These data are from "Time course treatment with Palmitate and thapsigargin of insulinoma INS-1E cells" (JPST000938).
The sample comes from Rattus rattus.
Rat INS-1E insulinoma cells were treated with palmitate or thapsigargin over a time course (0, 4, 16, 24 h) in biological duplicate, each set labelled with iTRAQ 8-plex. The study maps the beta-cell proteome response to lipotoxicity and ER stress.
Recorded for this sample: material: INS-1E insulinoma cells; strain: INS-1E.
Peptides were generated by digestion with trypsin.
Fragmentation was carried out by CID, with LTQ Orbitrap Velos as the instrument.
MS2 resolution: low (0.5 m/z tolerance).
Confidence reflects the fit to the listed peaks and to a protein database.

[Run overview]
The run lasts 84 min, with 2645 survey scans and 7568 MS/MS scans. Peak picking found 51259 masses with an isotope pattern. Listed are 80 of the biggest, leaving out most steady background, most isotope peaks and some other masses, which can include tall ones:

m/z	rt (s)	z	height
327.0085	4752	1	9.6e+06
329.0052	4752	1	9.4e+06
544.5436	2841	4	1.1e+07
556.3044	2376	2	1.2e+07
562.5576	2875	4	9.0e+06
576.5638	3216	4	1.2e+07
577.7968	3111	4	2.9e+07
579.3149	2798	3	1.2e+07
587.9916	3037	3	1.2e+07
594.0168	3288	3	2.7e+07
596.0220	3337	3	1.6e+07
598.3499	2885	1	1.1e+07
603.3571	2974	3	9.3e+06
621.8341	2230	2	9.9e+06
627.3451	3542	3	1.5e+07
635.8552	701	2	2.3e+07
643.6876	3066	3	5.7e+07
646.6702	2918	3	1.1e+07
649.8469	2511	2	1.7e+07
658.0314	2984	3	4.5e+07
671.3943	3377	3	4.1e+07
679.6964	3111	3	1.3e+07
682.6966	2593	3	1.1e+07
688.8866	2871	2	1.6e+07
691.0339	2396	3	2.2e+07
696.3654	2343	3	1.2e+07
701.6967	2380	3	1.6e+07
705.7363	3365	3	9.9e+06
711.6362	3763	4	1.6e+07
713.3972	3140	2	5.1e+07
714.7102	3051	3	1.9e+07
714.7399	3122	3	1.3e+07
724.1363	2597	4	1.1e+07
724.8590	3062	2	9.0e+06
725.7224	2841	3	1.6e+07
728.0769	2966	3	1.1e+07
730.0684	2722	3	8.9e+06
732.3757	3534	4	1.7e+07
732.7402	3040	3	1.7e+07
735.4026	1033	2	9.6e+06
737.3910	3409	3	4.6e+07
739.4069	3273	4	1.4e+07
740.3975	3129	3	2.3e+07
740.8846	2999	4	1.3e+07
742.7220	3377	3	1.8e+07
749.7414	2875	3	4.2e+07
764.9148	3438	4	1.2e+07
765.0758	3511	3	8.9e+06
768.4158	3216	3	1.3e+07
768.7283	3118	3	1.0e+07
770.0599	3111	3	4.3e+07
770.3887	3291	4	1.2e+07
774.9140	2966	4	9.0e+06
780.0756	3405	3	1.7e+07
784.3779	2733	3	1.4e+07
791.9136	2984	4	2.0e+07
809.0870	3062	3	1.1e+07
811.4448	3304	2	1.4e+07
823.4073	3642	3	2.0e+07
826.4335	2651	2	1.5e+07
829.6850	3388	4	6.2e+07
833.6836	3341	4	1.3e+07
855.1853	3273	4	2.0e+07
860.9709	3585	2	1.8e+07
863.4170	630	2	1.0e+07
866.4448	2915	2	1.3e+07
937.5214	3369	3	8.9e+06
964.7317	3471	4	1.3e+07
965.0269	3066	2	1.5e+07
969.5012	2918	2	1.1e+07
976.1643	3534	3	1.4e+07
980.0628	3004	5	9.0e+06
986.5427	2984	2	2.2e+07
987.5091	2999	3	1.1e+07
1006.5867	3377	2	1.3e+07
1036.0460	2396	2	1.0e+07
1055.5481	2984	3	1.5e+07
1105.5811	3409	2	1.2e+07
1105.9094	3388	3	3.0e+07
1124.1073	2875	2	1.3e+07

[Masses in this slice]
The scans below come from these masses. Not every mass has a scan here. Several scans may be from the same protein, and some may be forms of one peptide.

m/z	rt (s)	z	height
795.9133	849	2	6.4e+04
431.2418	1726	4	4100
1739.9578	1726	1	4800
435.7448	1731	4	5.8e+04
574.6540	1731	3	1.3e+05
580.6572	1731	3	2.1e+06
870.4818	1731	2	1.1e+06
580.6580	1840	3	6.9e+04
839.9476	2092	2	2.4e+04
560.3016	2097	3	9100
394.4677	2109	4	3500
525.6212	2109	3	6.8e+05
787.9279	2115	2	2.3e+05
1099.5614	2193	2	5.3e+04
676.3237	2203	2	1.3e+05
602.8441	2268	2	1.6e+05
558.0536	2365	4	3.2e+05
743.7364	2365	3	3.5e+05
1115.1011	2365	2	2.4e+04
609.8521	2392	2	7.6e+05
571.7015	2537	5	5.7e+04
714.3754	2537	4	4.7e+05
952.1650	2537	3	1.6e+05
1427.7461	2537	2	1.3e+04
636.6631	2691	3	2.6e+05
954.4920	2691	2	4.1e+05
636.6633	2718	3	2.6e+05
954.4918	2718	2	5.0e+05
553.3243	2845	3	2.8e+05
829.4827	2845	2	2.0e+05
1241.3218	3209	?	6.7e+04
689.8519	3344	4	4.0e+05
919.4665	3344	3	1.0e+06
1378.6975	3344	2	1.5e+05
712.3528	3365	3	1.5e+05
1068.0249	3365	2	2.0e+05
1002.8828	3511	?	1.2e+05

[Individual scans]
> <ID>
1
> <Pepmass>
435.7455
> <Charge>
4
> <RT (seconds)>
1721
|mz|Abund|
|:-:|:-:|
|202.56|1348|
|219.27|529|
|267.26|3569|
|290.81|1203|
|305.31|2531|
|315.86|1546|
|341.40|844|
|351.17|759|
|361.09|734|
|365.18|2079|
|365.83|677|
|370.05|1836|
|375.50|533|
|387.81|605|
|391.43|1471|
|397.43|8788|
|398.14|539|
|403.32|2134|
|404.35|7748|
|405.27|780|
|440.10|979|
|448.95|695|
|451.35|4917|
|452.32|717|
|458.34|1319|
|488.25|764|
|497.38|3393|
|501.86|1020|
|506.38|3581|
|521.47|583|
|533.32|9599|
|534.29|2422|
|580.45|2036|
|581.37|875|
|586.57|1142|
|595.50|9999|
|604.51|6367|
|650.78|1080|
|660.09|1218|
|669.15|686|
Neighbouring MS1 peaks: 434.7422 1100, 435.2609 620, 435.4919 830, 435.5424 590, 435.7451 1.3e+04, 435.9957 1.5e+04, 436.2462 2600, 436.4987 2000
What each peak is: 290.81 -> y(2)²⁺; 341.40 -> y(3)²⁺; 370.05 -> y(4)²⁺; 404.35 -> b(1); 405.27 -> b(1)+i; 448.95 -> y(6)²⁺; 451.35 -> y(1); 452.32 -> y(1)+i; 458.34 -> b(6)²⁺; 501.86 -> b(7)²⁺; 506.38 -> y(7)²⁺; 521.47 -> b(8)-H2O²⁺; 533.32 -> b(2); 534.29 -> b(2)+i; 580.45 -> y(2); 581.37 -> y(2)+i; 604.51 -> y(9)²⁺; 660.09 -> y(10)-H2O²⁺; 669.15 -> y(10)²⁺
Top hit: [iTRAQ8plex]-VEPVDASGTEK[iTRAQ8plex] (near certain)

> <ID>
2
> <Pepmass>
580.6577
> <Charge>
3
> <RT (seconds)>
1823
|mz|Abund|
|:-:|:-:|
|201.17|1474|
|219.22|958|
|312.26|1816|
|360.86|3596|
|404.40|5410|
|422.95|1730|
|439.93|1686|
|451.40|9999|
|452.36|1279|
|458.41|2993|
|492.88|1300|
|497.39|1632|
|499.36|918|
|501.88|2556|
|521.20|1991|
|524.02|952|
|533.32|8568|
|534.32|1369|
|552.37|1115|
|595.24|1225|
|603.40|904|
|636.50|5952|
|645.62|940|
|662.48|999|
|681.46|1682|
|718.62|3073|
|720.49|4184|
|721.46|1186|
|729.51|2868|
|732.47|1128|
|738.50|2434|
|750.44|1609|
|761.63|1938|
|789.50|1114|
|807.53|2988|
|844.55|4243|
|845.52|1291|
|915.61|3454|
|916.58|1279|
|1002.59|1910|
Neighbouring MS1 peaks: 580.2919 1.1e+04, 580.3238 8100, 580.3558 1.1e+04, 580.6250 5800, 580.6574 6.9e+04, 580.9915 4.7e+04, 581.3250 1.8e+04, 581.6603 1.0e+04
The same neutral mass as scan 1, in a different charge state, but 2 min later. The peaks in common include that scan's b(1), b(2), b(6)²⁺, b(7)²⁺ and y(1).
What each peak is: 404.40 -> b(1); 422.95 -> b(5)²⁺; 439.93 -> y(6)-H2O²⁺; 451.40 -> y(1); 452.36 -> y(1)+i; 458.41 -> b(6)²⁺; 492.88 -> b(7)-H2O²⁺; 497.39 -> y(7)-H2O²⁺; 501.88 -> b(7)²⁺; 533.32 -> b(2); 534.32 -> b(2)+i; 636.50 -> b(10)-H2O²⁺; 645.62 -> b(10)²⁺; 681.46 -> y(3); 720.49 -> y(4)-H2O; 729.51 -> b(4); 738.50 -> y(4); 807.53 -> y(5)-H2O; 844.55 -> b(5); 845.52 -> b(5)+i; 915.61 -> b(6); 916.58 -> b(6)+i; 1002.59 -> b(7)
Top hit: [iTRAQ8plex]-VEPVDASGTEK[iTRAQ8plex] (near certain)

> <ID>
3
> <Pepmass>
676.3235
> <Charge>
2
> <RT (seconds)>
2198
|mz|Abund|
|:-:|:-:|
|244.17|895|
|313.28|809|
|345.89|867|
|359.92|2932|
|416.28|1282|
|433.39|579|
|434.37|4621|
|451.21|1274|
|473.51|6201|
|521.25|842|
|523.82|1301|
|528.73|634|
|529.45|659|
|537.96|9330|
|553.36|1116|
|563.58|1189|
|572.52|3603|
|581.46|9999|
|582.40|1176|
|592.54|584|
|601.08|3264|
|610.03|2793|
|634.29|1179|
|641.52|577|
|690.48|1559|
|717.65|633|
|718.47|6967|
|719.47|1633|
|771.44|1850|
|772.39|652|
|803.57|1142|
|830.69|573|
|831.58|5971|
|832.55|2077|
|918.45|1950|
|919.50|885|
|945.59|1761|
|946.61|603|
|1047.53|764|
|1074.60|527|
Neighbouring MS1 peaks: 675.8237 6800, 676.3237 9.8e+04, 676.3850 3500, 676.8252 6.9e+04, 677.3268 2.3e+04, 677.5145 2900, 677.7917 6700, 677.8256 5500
What each peak is: 416.28 -> b(4)²⁺; 434.37 -> b(1); 473.51 -> b(5)²⁺; 521.25 -> y(5); 537.96 -> b(6)²⁺; 553.36 -> a(2); 581.46 -> b(2); 582.40 -> b(2)+i; 610.03 -> b(8)²⁺; 634.29 -> y(6); 690.48 -> a(3); 718.47 -> b(3); 719.47 -> b(3)+i; 771.44 -> y(7); 772.39 -> y(7)+i; 803.57 -> a(4); 831.58 -> b(4); 832.55 -> b(4)+i; 918.45 -> y(8); 919.50 -> y(8)+i; 945.59 -> b(5); 946.61 -> b(5)+i; 1074.60 -> b(6)
Top hit: [iTRAQ8plex]-EFHLNESGD (near certain)

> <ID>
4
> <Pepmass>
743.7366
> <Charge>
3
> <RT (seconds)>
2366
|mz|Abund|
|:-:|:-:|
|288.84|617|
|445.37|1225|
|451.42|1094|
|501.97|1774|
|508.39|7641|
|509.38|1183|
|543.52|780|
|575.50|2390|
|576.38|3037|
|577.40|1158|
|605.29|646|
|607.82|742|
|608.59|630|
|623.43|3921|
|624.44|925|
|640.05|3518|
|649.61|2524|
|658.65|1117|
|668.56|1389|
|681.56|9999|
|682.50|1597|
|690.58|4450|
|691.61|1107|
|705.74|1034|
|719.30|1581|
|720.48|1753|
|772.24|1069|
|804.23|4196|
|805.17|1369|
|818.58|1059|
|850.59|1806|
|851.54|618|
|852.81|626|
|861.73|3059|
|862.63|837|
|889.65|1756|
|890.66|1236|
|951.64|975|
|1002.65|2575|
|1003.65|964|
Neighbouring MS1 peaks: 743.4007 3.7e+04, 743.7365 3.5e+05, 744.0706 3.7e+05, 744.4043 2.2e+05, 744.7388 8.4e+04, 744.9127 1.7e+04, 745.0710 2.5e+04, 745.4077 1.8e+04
What each peak is: 288.84 -> b(2)²⁺; 445.37 -> b(5)²⁺; 451.42 -> y(1); 501.97 -> b(6)²⁺; 508.39 -> y(2); 509.38 -> y(2)+i; 575.50 -> b(7)²⁺; 576.38 -> b(2); 577.40 -> b(2)+i; 623.43 -> y(3); 624.44 -> y(3)+i; 640.05 -> b(8)²⁺; 681.56 -> b(9)-H2O²⁺; 690.58 -> b(9)²⁺; 720.48 -> y(4)-NH3; 804.23 -> b(11)²⁺; 818.58 -> b(4) or y(12)-H2O²⁺; 850.59 -> y(5); 851.54 -> y(5)+i; 861.73 -> b(12)²⁺; 889.65 -> b(5); 890.66 -> b(5)+i; 951.64 -> y(6); 1002.65 -> b(6); 1003.65 -> b(6)+i
Top hit: [iTRAQ8plex]-RDEIAIM[Oxidation]ETINN[Deamidated]GK[iTRAQ8plex] (near certain)

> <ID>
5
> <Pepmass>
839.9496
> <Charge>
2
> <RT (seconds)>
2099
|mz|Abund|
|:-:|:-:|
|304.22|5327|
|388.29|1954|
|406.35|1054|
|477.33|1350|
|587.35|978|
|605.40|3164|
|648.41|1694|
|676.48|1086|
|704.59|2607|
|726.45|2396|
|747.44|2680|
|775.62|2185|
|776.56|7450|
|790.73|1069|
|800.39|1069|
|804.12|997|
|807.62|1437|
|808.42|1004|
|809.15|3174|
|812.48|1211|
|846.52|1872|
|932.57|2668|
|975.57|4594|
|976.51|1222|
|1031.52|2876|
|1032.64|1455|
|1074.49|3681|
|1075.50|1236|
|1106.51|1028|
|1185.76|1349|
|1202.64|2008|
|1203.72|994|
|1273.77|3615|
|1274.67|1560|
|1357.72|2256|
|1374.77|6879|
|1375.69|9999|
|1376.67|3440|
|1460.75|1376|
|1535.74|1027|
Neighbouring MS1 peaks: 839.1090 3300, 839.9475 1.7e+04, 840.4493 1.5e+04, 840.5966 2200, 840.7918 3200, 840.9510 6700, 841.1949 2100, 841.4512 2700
What each peak is: 304.22 -> y(2); 406.35 -> b(1); 477.33 -> b(2); 587.35 -> b(3)-H2O; 605.40 -> b(3); 648.41 -> y(5); 676.48 -> a(4); 704.59 -> b(4); 747.44 -> y(6); 846.52 -> y(7); 932.57 -> b(6); 975.57 -> y(8); 976.51 -> y(8)+i; 1031.52 -> b(7); 1032.64 -> b(7)+i; 1074.49 -> y(9); 1075.50 -> y(9)+i; 1202.64 -> y(10); 1203.72 -> y(10)+i; 1273.77 -> y(11); 1274.67 -> y(11)+i; 1357.72 -> b(10)-H2O; 1375.69 -> b(10); 1376.67 -> b(10)+i
Top hit: [iTRAQ8plex]-TAQVEVVTQDER (near certain)

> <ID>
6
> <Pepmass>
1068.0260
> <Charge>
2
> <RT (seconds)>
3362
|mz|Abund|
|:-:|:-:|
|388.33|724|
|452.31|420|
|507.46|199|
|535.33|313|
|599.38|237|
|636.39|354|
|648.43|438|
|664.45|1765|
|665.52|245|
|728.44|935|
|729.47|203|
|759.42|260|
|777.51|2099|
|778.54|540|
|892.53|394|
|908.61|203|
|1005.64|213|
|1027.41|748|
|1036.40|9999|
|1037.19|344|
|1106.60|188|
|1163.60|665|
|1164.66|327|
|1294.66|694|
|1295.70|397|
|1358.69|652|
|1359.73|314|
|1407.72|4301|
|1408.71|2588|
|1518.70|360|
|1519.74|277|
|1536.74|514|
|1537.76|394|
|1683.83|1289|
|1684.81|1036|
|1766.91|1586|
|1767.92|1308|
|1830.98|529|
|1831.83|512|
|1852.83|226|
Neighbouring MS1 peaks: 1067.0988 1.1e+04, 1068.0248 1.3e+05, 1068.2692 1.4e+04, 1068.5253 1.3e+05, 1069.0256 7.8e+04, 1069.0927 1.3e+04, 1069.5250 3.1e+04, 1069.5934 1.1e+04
What each peak is: 452.31 -> b(1); 599.38 -> b(2); 648.43 -> y(5); 728.44 -> b(3); 729.47 -> b(3)+i; 759.42 -> y(6)-H2O; 777.51 -> y(6); 778.54 -> y(6)+i; 892.53 -> y(7); 1005.64 -> y(8); 1106.60 -> y(9); 1163.60 -> y(10); 1164.66 -> y(10)+i; 1358.69 -> b(9); 1359.73 -> b(9)+i; 1407.72 -> y(12); 1408.71 -> y(12)+i; 1518.70 -> y(13)-H2O; 1536.74 -> y(13); 1537.76 -> y(13)+i; 1683.83 -> y(14); 1684.81 -> y(14)+i
Top hit: [iTRAQ8plex]-M[Oxidation]FEPFGTIDEC[Carbamidomethyl]TVLR (near certain)

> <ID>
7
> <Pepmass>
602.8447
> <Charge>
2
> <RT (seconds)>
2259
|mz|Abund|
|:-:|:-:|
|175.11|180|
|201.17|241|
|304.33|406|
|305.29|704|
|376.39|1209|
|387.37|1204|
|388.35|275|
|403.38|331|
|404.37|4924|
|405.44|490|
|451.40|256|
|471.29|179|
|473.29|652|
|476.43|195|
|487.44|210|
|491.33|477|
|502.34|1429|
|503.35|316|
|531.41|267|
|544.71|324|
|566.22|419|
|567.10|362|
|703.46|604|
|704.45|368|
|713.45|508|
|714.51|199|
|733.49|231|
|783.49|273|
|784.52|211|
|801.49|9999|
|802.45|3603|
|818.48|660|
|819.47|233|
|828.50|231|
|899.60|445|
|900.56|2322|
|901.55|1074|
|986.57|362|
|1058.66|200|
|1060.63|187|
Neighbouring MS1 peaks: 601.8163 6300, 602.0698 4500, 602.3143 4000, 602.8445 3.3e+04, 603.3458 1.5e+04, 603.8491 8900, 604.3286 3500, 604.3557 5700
What each peak is: 175.11 -> y(1); 376.39 -> a(1); 387.37 -> y(3); 388.35 -> y(3)+i; 404.37 -> b(1); 405.44 -> b(1)+i; 473.29 -> a(2); 502.34 -> y(4); 503.35 -> y(4)+i; 703.46 -> b(4); 783.49 -> y(7)-H2O; 801.49 -> y(7); 802.45 -> y(7)+i; 818.48 -> b(5); 819.47 -> b(5)+i; 899.60 -> b(6)-H2O; 900.56 -> b(6)-NH3; 901.55 -> b(6)-NH3+i
Top hit: [iTRAQ8plex]-VPSDDVLR (near certain)

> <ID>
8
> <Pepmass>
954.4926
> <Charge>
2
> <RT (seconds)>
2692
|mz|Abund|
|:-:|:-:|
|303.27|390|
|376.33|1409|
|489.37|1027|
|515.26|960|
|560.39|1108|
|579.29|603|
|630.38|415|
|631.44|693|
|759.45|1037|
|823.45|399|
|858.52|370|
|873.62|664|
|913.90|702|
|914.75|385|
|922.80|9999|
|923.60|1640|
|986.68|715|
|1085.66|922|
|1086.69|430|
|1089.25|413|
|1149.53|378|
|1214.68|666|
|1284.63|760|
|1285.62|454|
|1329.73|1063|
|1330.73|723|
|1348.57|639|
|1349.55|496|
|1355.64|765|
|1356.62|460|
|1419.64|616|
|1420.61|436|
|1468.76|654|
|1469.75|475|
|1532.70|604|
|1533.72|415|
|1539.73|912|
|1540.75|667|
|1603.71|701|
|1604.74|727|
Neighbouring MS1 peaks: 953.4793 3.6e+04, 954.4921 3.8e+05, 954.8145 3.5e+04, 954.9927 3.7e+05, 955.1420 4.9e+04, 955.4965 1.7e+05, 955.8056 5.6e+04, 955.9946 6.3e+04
What each peak is: 303.27 -> y(2); 376.33 -> b(1); 489.37 -> b(2); 560.39 -> b(3); 579.29 -> y(4); 630.38 -> y(10)-H2O²⁺; 631.44 -> b(4); 759.45 -> b(5); 823.45 -> y(6); 873.62 -> b(6); 986.68 -> b(7); 1085.66 -> b(8); 1086.69 -> b(8)+i; 1149.53 -> y(9); 1214.68 -> b(9); 1329.73 -> b(10); 1348.57 -> y(11); 1349.55 -> y(11)+i; 1419.64 -> y(12); 1420.61 -> y(12)+i; 1532.70 -> y(13); 1533.72 -> y(13)+i
Top hit: [iTRAQ8plex]-ALAAQNIVEDM[Oxidation]EQR (near certain)

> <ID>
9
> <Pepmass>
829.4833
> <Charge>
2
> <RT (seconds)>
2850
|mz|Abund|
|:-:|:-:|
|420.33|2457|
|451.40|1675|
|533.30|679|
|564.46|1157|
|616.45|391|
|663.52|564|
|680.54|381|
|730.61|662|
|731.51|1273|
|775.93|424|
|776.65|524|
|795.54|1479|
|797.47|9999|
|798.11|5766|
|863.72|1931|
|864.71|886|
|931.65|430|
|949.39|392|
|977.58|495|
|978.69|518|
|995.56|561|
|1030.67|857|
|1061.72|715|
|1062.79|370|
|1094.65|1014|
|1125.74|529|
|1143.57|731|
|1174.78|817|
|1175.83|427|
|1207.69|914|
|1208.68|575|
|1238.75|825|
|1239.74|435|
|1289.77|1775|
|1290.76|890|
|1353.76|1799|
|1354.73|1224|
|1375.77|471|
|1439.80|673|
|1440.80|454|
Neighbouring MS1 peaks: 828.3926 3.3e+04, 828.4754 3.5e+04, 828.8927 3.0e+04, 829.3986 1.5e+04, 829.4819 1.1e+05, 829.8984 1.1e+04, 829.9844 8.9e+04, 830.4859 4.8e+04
What each peak is: 420.33 -> b(1); 451.40 -> y(1); 533.30 -> b(2); 564.46 -> y(2); 663.52 -> y(3); 680.54 -> b(3); 776.65 -> y(4); 795.54 -> b(4); 863.72 -> y(5); 864.71 -> y(5)+i; 977.58 -> b(6)-H2O; 978.69 -> y(6); 995.56 -> b(6); 1094.65 -> b(7); 1125.74 -> y(7); 1207.69 -> b(8); 1208.68 -> b(8)+i; 1238.75 -> y(8); 1239.74 -> y(8)+i
Top hit: [iTRAQ8plex]-DIM[Oxidation]DSLVLK[iTRAQ8plex] (near certain)

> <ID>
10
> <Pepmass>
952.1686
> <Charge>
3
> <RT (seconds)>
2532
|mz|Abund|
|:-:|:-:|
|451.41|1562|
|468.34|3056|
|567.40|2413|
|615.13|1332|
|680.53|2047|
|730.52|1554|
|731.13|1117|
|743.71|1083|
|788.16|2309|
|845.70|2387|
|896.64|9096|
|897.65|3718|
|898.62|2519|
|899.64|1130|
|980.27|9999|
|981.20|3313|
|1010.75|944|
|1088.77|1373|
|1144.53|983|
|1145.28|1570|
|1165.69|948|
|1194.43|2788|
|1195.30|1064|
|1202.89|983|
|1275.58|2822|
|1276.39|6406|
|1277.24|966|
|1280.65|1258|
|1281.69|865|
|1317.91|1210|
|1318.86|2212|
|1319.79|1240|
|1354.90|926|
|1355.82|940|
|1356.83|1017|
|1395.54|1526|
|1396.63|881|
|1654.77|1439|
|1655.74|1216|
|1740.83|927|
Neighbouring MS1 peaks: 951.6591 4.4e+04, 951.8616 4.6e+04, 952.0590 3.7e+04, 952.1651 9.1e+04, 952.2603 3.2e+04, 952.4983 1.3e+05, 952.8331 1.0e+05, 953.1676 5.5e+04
What each peak is: 451.41 -> y(1); 468.34 -> b(1); 567.40 -> b(2); 680.53 -> b(3); 730.52 -> y(7)²⁺; 788.16 -> y(8)²⁺; 845.70 -> y(9)²⁺; 896.64 -> b(5); 897.65 -> b(5)+i; 980.27 -> y(12)²⁺; 1144.53 -> y(15)²⁺; 1165.69 -> b(8); 1194.43 -> y(16)²⁺; 1202.89 -> b(16)²⁺; 1280.65 -> b(9); 1281.69 -> b(9)+i
Top hit: [iTRAQ8plex]-YVLTDGPDDDEK[iTRAQ8plex]SC[Carbamidomethyl]SLK[iTRAQ8plex] (near certain)

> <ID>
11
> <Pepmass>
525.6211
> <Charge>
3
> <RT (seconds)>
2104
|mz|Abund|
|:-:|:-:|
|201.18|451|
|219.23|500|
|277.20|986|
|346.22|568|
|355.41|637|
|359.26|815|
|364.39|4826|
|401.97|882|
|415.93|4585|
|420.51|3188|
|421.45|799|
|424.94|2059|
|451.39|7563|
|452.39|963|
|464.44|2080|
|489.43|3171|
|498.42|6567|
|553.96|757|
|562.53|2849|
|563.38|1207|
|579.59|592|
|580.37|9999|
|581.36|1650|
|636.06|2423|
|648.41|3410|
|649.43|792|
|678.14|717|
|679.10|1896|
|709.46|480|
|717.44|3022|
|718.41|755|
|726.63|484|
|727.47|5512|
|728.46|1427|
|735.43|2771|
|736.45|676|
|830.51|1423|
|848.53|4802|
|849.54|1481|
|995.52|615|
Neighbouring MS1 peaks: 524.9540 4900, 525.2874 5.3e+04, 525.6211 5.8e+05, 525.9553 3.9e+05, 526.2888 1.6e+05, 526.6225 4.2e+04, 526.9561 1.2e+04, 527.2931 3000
What each peak is: 359.26 -> b(4)-H2O²⁺; 364.39 -> y(3)²⁺; 415.93 -> b(5)-H2O²⁺; 424.94 -> b(5)²⁺; 451.39 -> y(1); 452.39 -> y(1)+i; 464.44 -> y(5)²⁺; 489.43 -> b(6)-H2O²⁺; 498.42 -> b(6)²⁺; 553.96 -> b(7)-H2O²⁺; 580.37 -> y(2); 581.36 -> y(2)+i; 648.41 -> b(3); 649.43 -> b(3)+i; 709.46 -> y(3)-H2O; 717.44 -> b(4)-H2O; 718.41 -> b(4)-H2O+i; 727.47 -> y(3); 728.46 -> y(3)+i; 735.43 -> b(4); 736.45 -> b(4)+i; 830.51 -> b(5)-H2O; 848.53 -> b(5); 849.54 -> b(5)+i; 995.52 -> b(6)
Top hit: [iTRAQ8plex]-DVESLM[Oxidation]EK[iTRAQ8plex] (near certain)

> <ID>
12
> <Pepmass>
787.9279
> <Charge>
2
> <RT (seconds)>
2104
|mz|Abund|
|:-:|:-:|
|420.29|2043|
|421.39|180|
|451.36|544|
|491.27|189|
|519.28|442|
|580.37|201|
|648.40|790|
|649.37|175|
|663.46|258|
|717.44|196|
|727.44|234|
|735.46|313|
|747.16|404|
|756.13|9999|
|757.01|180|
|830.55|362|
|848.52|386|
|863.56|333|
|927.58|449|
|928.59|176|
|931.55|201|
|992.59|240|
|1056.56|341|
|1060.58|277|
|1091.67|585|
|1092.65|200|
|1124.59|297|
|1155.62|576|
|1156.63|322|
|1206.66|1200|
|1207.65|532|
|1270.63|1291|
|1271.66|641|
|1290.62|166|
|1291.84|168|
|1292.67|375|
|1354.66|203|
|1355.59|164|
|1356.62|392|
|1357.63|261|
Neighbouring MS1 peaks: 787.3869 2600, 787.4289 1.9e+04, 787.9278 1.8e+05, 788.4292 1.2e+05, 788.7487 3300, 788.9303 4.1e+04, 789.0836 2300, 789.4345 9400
The same neutral mass as scan 11, at another charge and at about the same time. Recurring here: that scan's b(3), b(4), b(5), y(1), y(2) and y(3).
What each peak is: 420.29 -> b(1); 421.39 -> b(1)+i; 451.36 -> y(1); 519.28 -> b(2); 580.37 -> y(2); 648.40 -> b(3); 649.37 -> b(3)+i; 717.44 -> b(4)-H2O; 727.44 -> y(3); 735.46 -> b(4); 830.55 -> b(5)-H2O; 848.52 -> b(5); 927.58 -> y(5); 928.59 -> y(5)+i; 1056.56 -> y(6); 1124.59 -> b(7); 1155.62 -> y(7); 1156.63 -> y(7)+i
Top hit: [iTRAQ8plex]-DVESLM[Oxidation]EK[iTRAQ8plex] (near certain)

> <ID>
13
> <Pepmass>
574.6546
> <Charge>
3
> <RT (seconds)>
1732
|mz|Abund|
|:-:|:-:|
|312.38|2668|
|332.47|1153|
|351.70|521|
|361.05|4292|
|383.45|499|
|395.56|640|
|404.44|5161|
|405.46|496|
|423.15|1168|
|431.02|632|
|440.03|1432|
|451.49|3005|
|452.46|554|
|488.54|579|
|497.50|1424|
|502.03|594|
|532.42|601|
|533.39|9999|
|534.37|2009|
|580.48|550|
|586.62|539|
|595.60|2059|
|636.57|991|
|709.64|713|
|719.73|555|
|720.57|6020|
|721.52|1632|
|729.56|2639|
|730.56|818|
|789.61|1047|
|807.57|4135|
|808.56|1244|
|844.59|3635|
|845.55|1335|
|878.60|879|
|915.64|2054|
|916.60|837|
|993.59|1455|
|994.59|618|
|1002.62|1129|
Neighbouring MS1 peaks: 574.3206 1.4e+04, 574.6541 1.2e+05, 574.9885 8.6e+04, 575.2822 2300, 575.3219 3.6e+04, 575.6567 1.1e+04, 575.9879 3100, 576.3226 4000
Compared with scan 2, the neutral mass is about 18.01 Da lighter. The peaks in common include scan 2's b(2), b(4), b(5), b(5)²⁺, b(6), b(7), b(7)²⁺ and y(1). Shifted by that mass, divided by the ion's charge: scan 2's b(10)²⁺ to 636.57, y(4) to 720.57.
What each peak is: 332.47 -> y(3)²⁺; 361.05 -> y(4)²⁺; 395.56 -> y(5)-H2O²⁺; 404.44 -> b(1) or y(5)²⁺; 423.15 -> b(5)²⁺; 431.02 -> y(6)-H2O²⁺; 440.03 -> y(6)²⁺; 451.49 -> y(1); 452.46 -> y(1)+i; 488.54 -> y(7)-H2O²⁺; 497.50 -> y(7)²⁺; 502.03 -> b(7)²⁺; 533.39 -> b(2); 534.37 -> b(2)+i; 580.48 -> y(2); 586.62 -> y(9)-H2O²⁺; 595.60 -> y(9)²⁺; 636.57 -> b(10)²⁺; 720.57 -> y(4); 721.52 -> y(4)+i; 729.56 -> b(4); 730.56 -> b(4)+i; 807.57 -> y(5); 808.56 -> y(5)+i; 844.59 -> b(5); 845.55 -> b(5)+i; 878.60 -> y(6); 915.64 -> b(6); 916.60 -> b(6)+i; 993.59 -> y(7); 994.59 -> y(7)+i; 1002.62 -> b(7)
Top hit: [iTRAQ8plex]-VEPVDASGT[Dehydrated]EK[iTRAQ8plex] (very likely)

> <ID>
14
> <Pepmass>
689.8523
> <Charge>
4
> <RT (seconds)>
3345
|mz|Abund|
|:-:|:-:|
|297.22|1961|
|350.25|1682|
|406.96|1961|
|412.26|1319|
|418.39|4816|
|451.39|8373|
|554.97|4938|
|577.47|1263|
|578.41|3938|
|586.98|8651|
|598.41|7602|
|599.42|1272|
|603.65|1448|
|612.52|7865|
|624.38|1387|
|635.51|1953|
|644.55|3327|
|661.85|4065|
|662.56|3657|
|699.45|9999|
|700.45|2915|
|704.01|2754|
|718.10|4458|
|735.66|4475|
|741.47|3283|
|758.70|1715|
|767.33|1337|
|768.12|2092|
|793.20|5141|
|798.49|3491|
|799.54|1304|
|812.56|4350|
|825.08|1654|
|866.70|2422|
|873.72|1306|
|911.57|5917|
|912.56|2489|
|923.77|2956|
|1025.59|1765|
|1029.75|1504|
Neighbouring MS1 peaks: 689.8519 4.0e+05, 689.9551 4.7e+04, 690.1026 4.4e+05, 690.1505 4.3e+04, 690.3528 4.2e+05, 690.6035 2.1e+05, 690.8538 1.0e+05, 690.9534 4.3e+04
What each peak is: 350.25 -> y(3)²⁺; 406.96 -> y(4)²⁺; 418.39 -> b(1); 451.39 -> y(1); 554.97 -> y(7)²⁺; 578.41 -> b(2); 598.41 -> y(2); 599.42 -> y(2)+i; 612.52 -> y(8)²⁺; 661.85 -> y(9)²⁺; 699.45 -> y(3); 700.45 -> y(3)+i; 718.10 -> b(9)²⁺; 735.66 -> y(10)²⁺; 741.47 -> b(3); 758.70 -> b(10)-H2O²⁺; 767.33 -> b(10)²⁺; 793.20 -> y(11)²⁺; 798.49 -> b(4); 799.54 -> b(4)+i; 812.56 -> y(4); 825.08 -> b(11)²⁺; 866.70 -> y(12)²⁺; 873.72 -> b(12)²⁺; 911.57 -> b(5); 912.56 -> b(5)+i; 923.77 -> y(13)²⁺; 1025.59 -> b(6); 1029.75 -> b(15)²⁺
Top hit: [iTRAQ8plex]-LC[Carbamidomethyl]YGLNM[Oxidation]DFVDPAQITM[Oxidation]K[iTRAQ8plex] (near certain)

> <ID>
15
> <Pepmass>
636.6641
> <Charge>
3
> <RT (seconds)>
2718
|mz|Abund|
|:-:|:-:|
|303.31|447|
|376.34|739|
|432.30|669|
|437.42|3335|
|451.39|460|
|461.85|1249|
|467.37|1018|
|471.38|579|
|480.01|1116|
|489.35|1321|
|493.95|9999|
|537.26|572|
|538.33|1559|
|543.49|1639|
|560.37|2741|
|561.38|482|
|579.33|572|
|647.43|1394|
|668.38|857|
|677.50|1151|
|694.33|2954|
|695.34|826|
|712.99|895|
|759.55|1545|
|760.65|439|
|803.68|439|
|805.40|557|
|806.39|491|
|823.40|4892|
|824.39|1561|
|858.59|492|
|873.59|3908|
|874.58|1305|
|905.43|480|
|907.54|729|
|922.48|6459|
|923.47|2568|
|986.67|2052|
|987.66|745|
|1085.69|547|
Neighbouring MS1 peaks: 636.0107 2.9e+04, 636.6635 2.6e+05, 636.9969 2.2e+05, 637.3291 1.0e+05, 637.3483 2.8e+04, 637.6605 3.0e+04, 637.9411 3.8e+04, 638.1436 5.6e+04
The same neutral mass as scan 8, in a different charge state and at about the same time. Shared peaks include scan 8's b(3), b(5), b(6), b(7), b(8), y(2), y(4) and y(6).
What each peak is: 303.31 -> y(2); 376.34 -> b(1); 432.30 -> y(3); 437.42 -> b(6)²⁺; 461.85 -> y(7)²⁺; 471.38 -> b(2)-H2O; 489.35 -> b(2); 493.95 -> b(7)²⁺; 543.49 -> b(8)²⁺; 560.37 -> b(3); 579.33 -> y(4); 694.33 -> y(5); 695.34 -> y(5)+i; 759.55 -> b(5); 760.65 -> b(5)+i; 803.68 -> b(12)²⁺; 805.40 -> y(6)-H2O; 823.40 -> y(6); 824.39 -> y(6)+i; 858.59 -> b(13)-H2O²⁺; 873.59 -> b(6); 874.58 -> b(6)+i; 905.43 -> y(7)-NH3; 922.48 -> y(7); 923.47 -> y(7)+i; 986.67 -> b(7); 987.66 -> b(7)+i; 1085.69 -> b(8)
Top hit: [iTRAQ8plex]-ALAAQNIVEDM[Oxidation]EQR (near certain)

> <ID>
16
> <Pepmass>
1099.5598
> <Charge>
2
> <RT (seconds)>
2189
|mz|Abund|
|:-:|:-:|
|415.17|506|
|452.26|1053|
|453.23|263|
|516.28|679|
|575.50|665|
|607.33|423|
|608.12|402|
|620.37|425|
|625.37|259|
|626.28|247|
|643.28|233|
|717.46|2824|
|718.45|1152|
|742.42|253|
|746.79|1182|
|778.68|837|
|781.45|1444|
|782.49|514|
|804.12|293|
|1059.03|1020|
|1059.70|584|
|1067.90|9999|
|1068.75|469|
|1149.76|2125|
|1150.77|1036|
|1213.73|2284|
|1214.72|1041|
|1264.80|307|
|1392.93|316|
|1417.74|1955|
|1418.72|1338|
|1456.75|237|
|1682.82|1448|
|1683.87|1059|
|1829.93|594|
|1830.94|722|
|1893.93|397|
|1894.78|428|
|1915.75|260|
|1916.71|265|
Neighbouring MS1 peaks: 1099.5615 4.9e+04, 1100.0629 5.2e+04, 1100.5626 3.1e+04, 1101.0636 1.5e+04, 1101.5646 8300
What each peak is: 415.17 -> b(4); 516.28 -> y(4); 607.33 -> y(8)²⁺; 625.37 -> b(6)-H2O; 643.28 -> b(6); 742.42 -> b(7); 778.68 -> y(11)²⁺; 781.45 -> y(7); 782.49 -> y(7)+i; 1213.73 -> y(8); 1214.72 -> y(8)+i; 1417.74 -> b(10); 1418.72 -> b(10)+i; 1456.75 -> y(10); 1682.82 -> b(13); 1683.87 -> b(13)+i
Top hit: [Acetyl]-SNNGLDVQDK[iTRAQ8plex]PPAPPM[Oxidation]R (very likely)

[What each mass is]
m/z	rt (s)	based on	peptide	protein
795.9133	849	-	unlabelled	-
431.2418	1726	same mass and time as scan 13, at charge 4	[iTRAQ8plex]-VEPVDASGT[Dehydrated]EK[iTRAQ8plex]	Aldh9a1
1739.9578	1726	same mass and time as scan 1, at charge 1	[iTRAQ8plex]-VEPVDASGTEK[iTRAQ8plex]	Aldh9a1
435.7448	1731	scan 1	[iTRAQ8plex]-VEPVDASGTEK[iTRAQ8plex]	Aldh9a1
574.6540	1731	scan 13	[iTRAQ8plex]-VEPVDASGT[Dehydrated]EK[iTRAQ8plex]	Aldh9a1
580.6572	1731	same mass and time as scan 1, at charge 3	[iTRAQ8plex]-VEPVDASGTEK[iTRAQ8plex]	Aldh9a1
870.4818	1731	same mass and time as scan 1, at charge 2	[iTRAQ8plex]-VEPVDASGTEK[iTRAQ8plex]	Aldh9a1
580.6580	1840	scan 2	[iTRAQ8plex]-VEPVDASGTEK[iTRAQ8plex]	Aldh9a1
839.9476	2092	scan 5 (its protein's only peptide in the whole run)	[iTRAQ8plex]-TAQVEVVTQDER	Cd200 (rests on one peptide)
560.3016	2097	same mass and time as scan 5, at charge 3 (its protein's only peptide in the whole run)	[iTRAQ8plex]-TAQVEVVTQDER	Cd200 (rests on one peptide)
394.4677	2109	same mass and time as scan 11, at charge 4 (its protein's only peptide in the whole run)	[iTRAQ8plex]-DVESLM[Oxidation]EK[iTRAQ8plex]	Ccdc91 (rests on one peptide)
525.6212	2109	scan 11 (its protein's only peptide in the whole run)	[iTRAQ8plex]-DVESLM[Oxidation]EK[iTRAQ8plex]	Ccdc91 (rests on one peptide)
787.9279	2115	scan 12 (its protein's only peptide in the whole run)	[iTRAQ8plex]-DVESLM[Oxidation]EK[iTRAQ8plex]	Ccdc91 (rests on one peptide)
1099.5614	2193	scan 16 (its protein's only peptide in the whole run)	[Acetyl]-SNNGLDVQDK[iTRAQ8plex]PPAPPM[Oxidation]R	Pak1 (rests on one peptide)
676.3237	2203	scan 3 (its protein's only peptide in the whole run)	[iTRAQ8plex]-EFHLNESGD	Set (rests on one peptide)
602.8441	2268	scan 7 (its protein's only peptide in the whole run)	[iTRAQ8plex]-VPSDDVLR	Eif2ak2 (rests on one peptide)
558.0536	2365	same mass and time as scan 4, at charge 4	[iTRAQ8plex]-RDEIAIM[Oxidation]ETINN[Deamidated]GK[iTRAQ8plex]	Aldh9a1
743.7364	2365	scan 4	[iTRAQ8plex]-RDEIAIM[Oxidation]ETINN[Deamidated]GK[iTRAQ8plex]	Aldh9a1
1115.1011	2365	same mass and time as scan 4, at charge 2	[iTRAQ8plex]-RDEIAIM[Oxidation]ETINN[Deamidated]GK[iTRAQ8plex]	Aldh9a1
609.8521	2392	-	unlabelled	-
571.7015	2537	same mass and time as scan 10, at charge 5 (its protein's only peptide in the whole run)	[iTRAQ8plex]-YVLTDGPDDDEK[iTRAQ8plex]SC[Carbamidomethyl]SLK[iTRAQ8plex]	Tbce (rests on one peptide)
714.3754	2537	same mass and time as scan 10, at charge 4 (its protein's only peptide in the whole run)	[iTRAQ8plex]-YVLTDGPDDDEK[iTRAQ8plex]SC[Carbamidomethyl]SLK[iTRAQ8plex]	Tbce (rests on one peptide)
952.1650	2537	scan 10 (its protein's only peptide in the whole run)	[iTRAQ8plex]-YVLTDGPDDDEK[iTRAQ8plex]SC[Carbamidomethyl]SLK[iTRAQ8plex]	Tbce (rests on one peptide)
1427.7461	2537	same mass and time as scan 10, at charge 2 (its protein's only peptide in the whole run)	[iTRAQ8plex]-YVLTDGPDDDEK[iTRAQ8plex]SC[Carbamidomethyl]SLK[iTRAQ8plex]	Tbce (rests on one peptide)
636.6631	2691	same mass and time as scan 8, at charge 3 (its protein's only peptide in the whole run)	[iTRAQ8plex]-ALAAQNIVEDM[Oxidation]EQR	Uap1 (rests on one peptide)
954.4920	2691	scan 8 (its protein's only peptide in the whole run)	[iTRAQ8plex]-ALAAQNIVEDM[Oxidation]EQR	Uap1 (rests on one peptide)
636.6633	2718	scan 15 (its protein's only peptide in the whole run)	[iTRAQ8plex]-ALAAQNIVEDM[Oxidation]EQR	Uap1 (rests on one peptide)
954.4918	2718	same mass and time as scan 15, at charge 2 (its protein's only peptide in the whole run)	[iTRAQ8plex]-ALAAQNIVEDM[Oxidation]EQR	Uap1 (rests on one peptide)
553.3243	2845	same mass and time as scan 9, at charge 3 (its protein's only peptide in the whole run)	[iTRAQ8plex]-DIM[Oxidation]DSLVLK[iTRAQ8plex]	Lrrc47 (rests on one peptide)
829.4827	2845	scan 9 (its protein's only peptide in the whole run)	[iTRAQ8plex]-DIM[Oxidation]DSLVLK[iTRAQ8plex]	Lrrc47 (rests on one peptide)
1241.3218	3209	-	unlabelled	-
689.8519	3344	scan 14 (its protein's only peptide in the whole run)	[iTRAQ8plex]-LC[Carbamidomethyl]YGLNM[Oxidation]DFVDPAQITM[Oxidation]K[iTRAQ8plex]	Rrm1 (rests on one peptide)
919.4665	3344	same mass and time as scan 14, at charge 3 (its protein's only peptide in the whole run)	[iTRAQ8plex]-LC[Carbamidomethyl]YGLNM[Oxidation]DFVDPAQITM[Oxidation]K[iTRAQ8plex]	Rrm1 (rests on one peptide)
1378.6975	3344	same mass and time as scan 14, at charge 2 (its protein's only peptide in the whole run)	[iTRAQ8plex]-LC[Carbamidomethyl]YGLNM[Oxidation]DFVDPAQITM[Oxidation]K[iTRAQ8plex]	Rrm1 (rests on one peptide)
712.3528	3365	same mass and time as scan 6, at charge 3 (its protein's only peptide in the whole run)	[iTRAQ8plex]-M[Oxidation]FEPFGTIDEC[Carbamidomethyl]TVLR	Celf3 (rests on one peptide)
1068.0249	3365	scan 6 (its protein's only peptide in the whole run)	[iTRAQ8plex]-M[Oxidation]FEPFGTIDEC[Carbamidomethyl]TVLR	Celf3 (rests on one peptide)
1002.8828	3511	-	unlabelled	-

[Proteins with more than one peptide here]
- Scans 1, 2, 4 and 13: 2 peptides of 4-trimethylaminobutyraldehyde dehydrogenase (Aldh9a1, Q9JLJ3, Rattus norvegicus). These scans cover residues 20-30 and 88-101 of its 494 residues.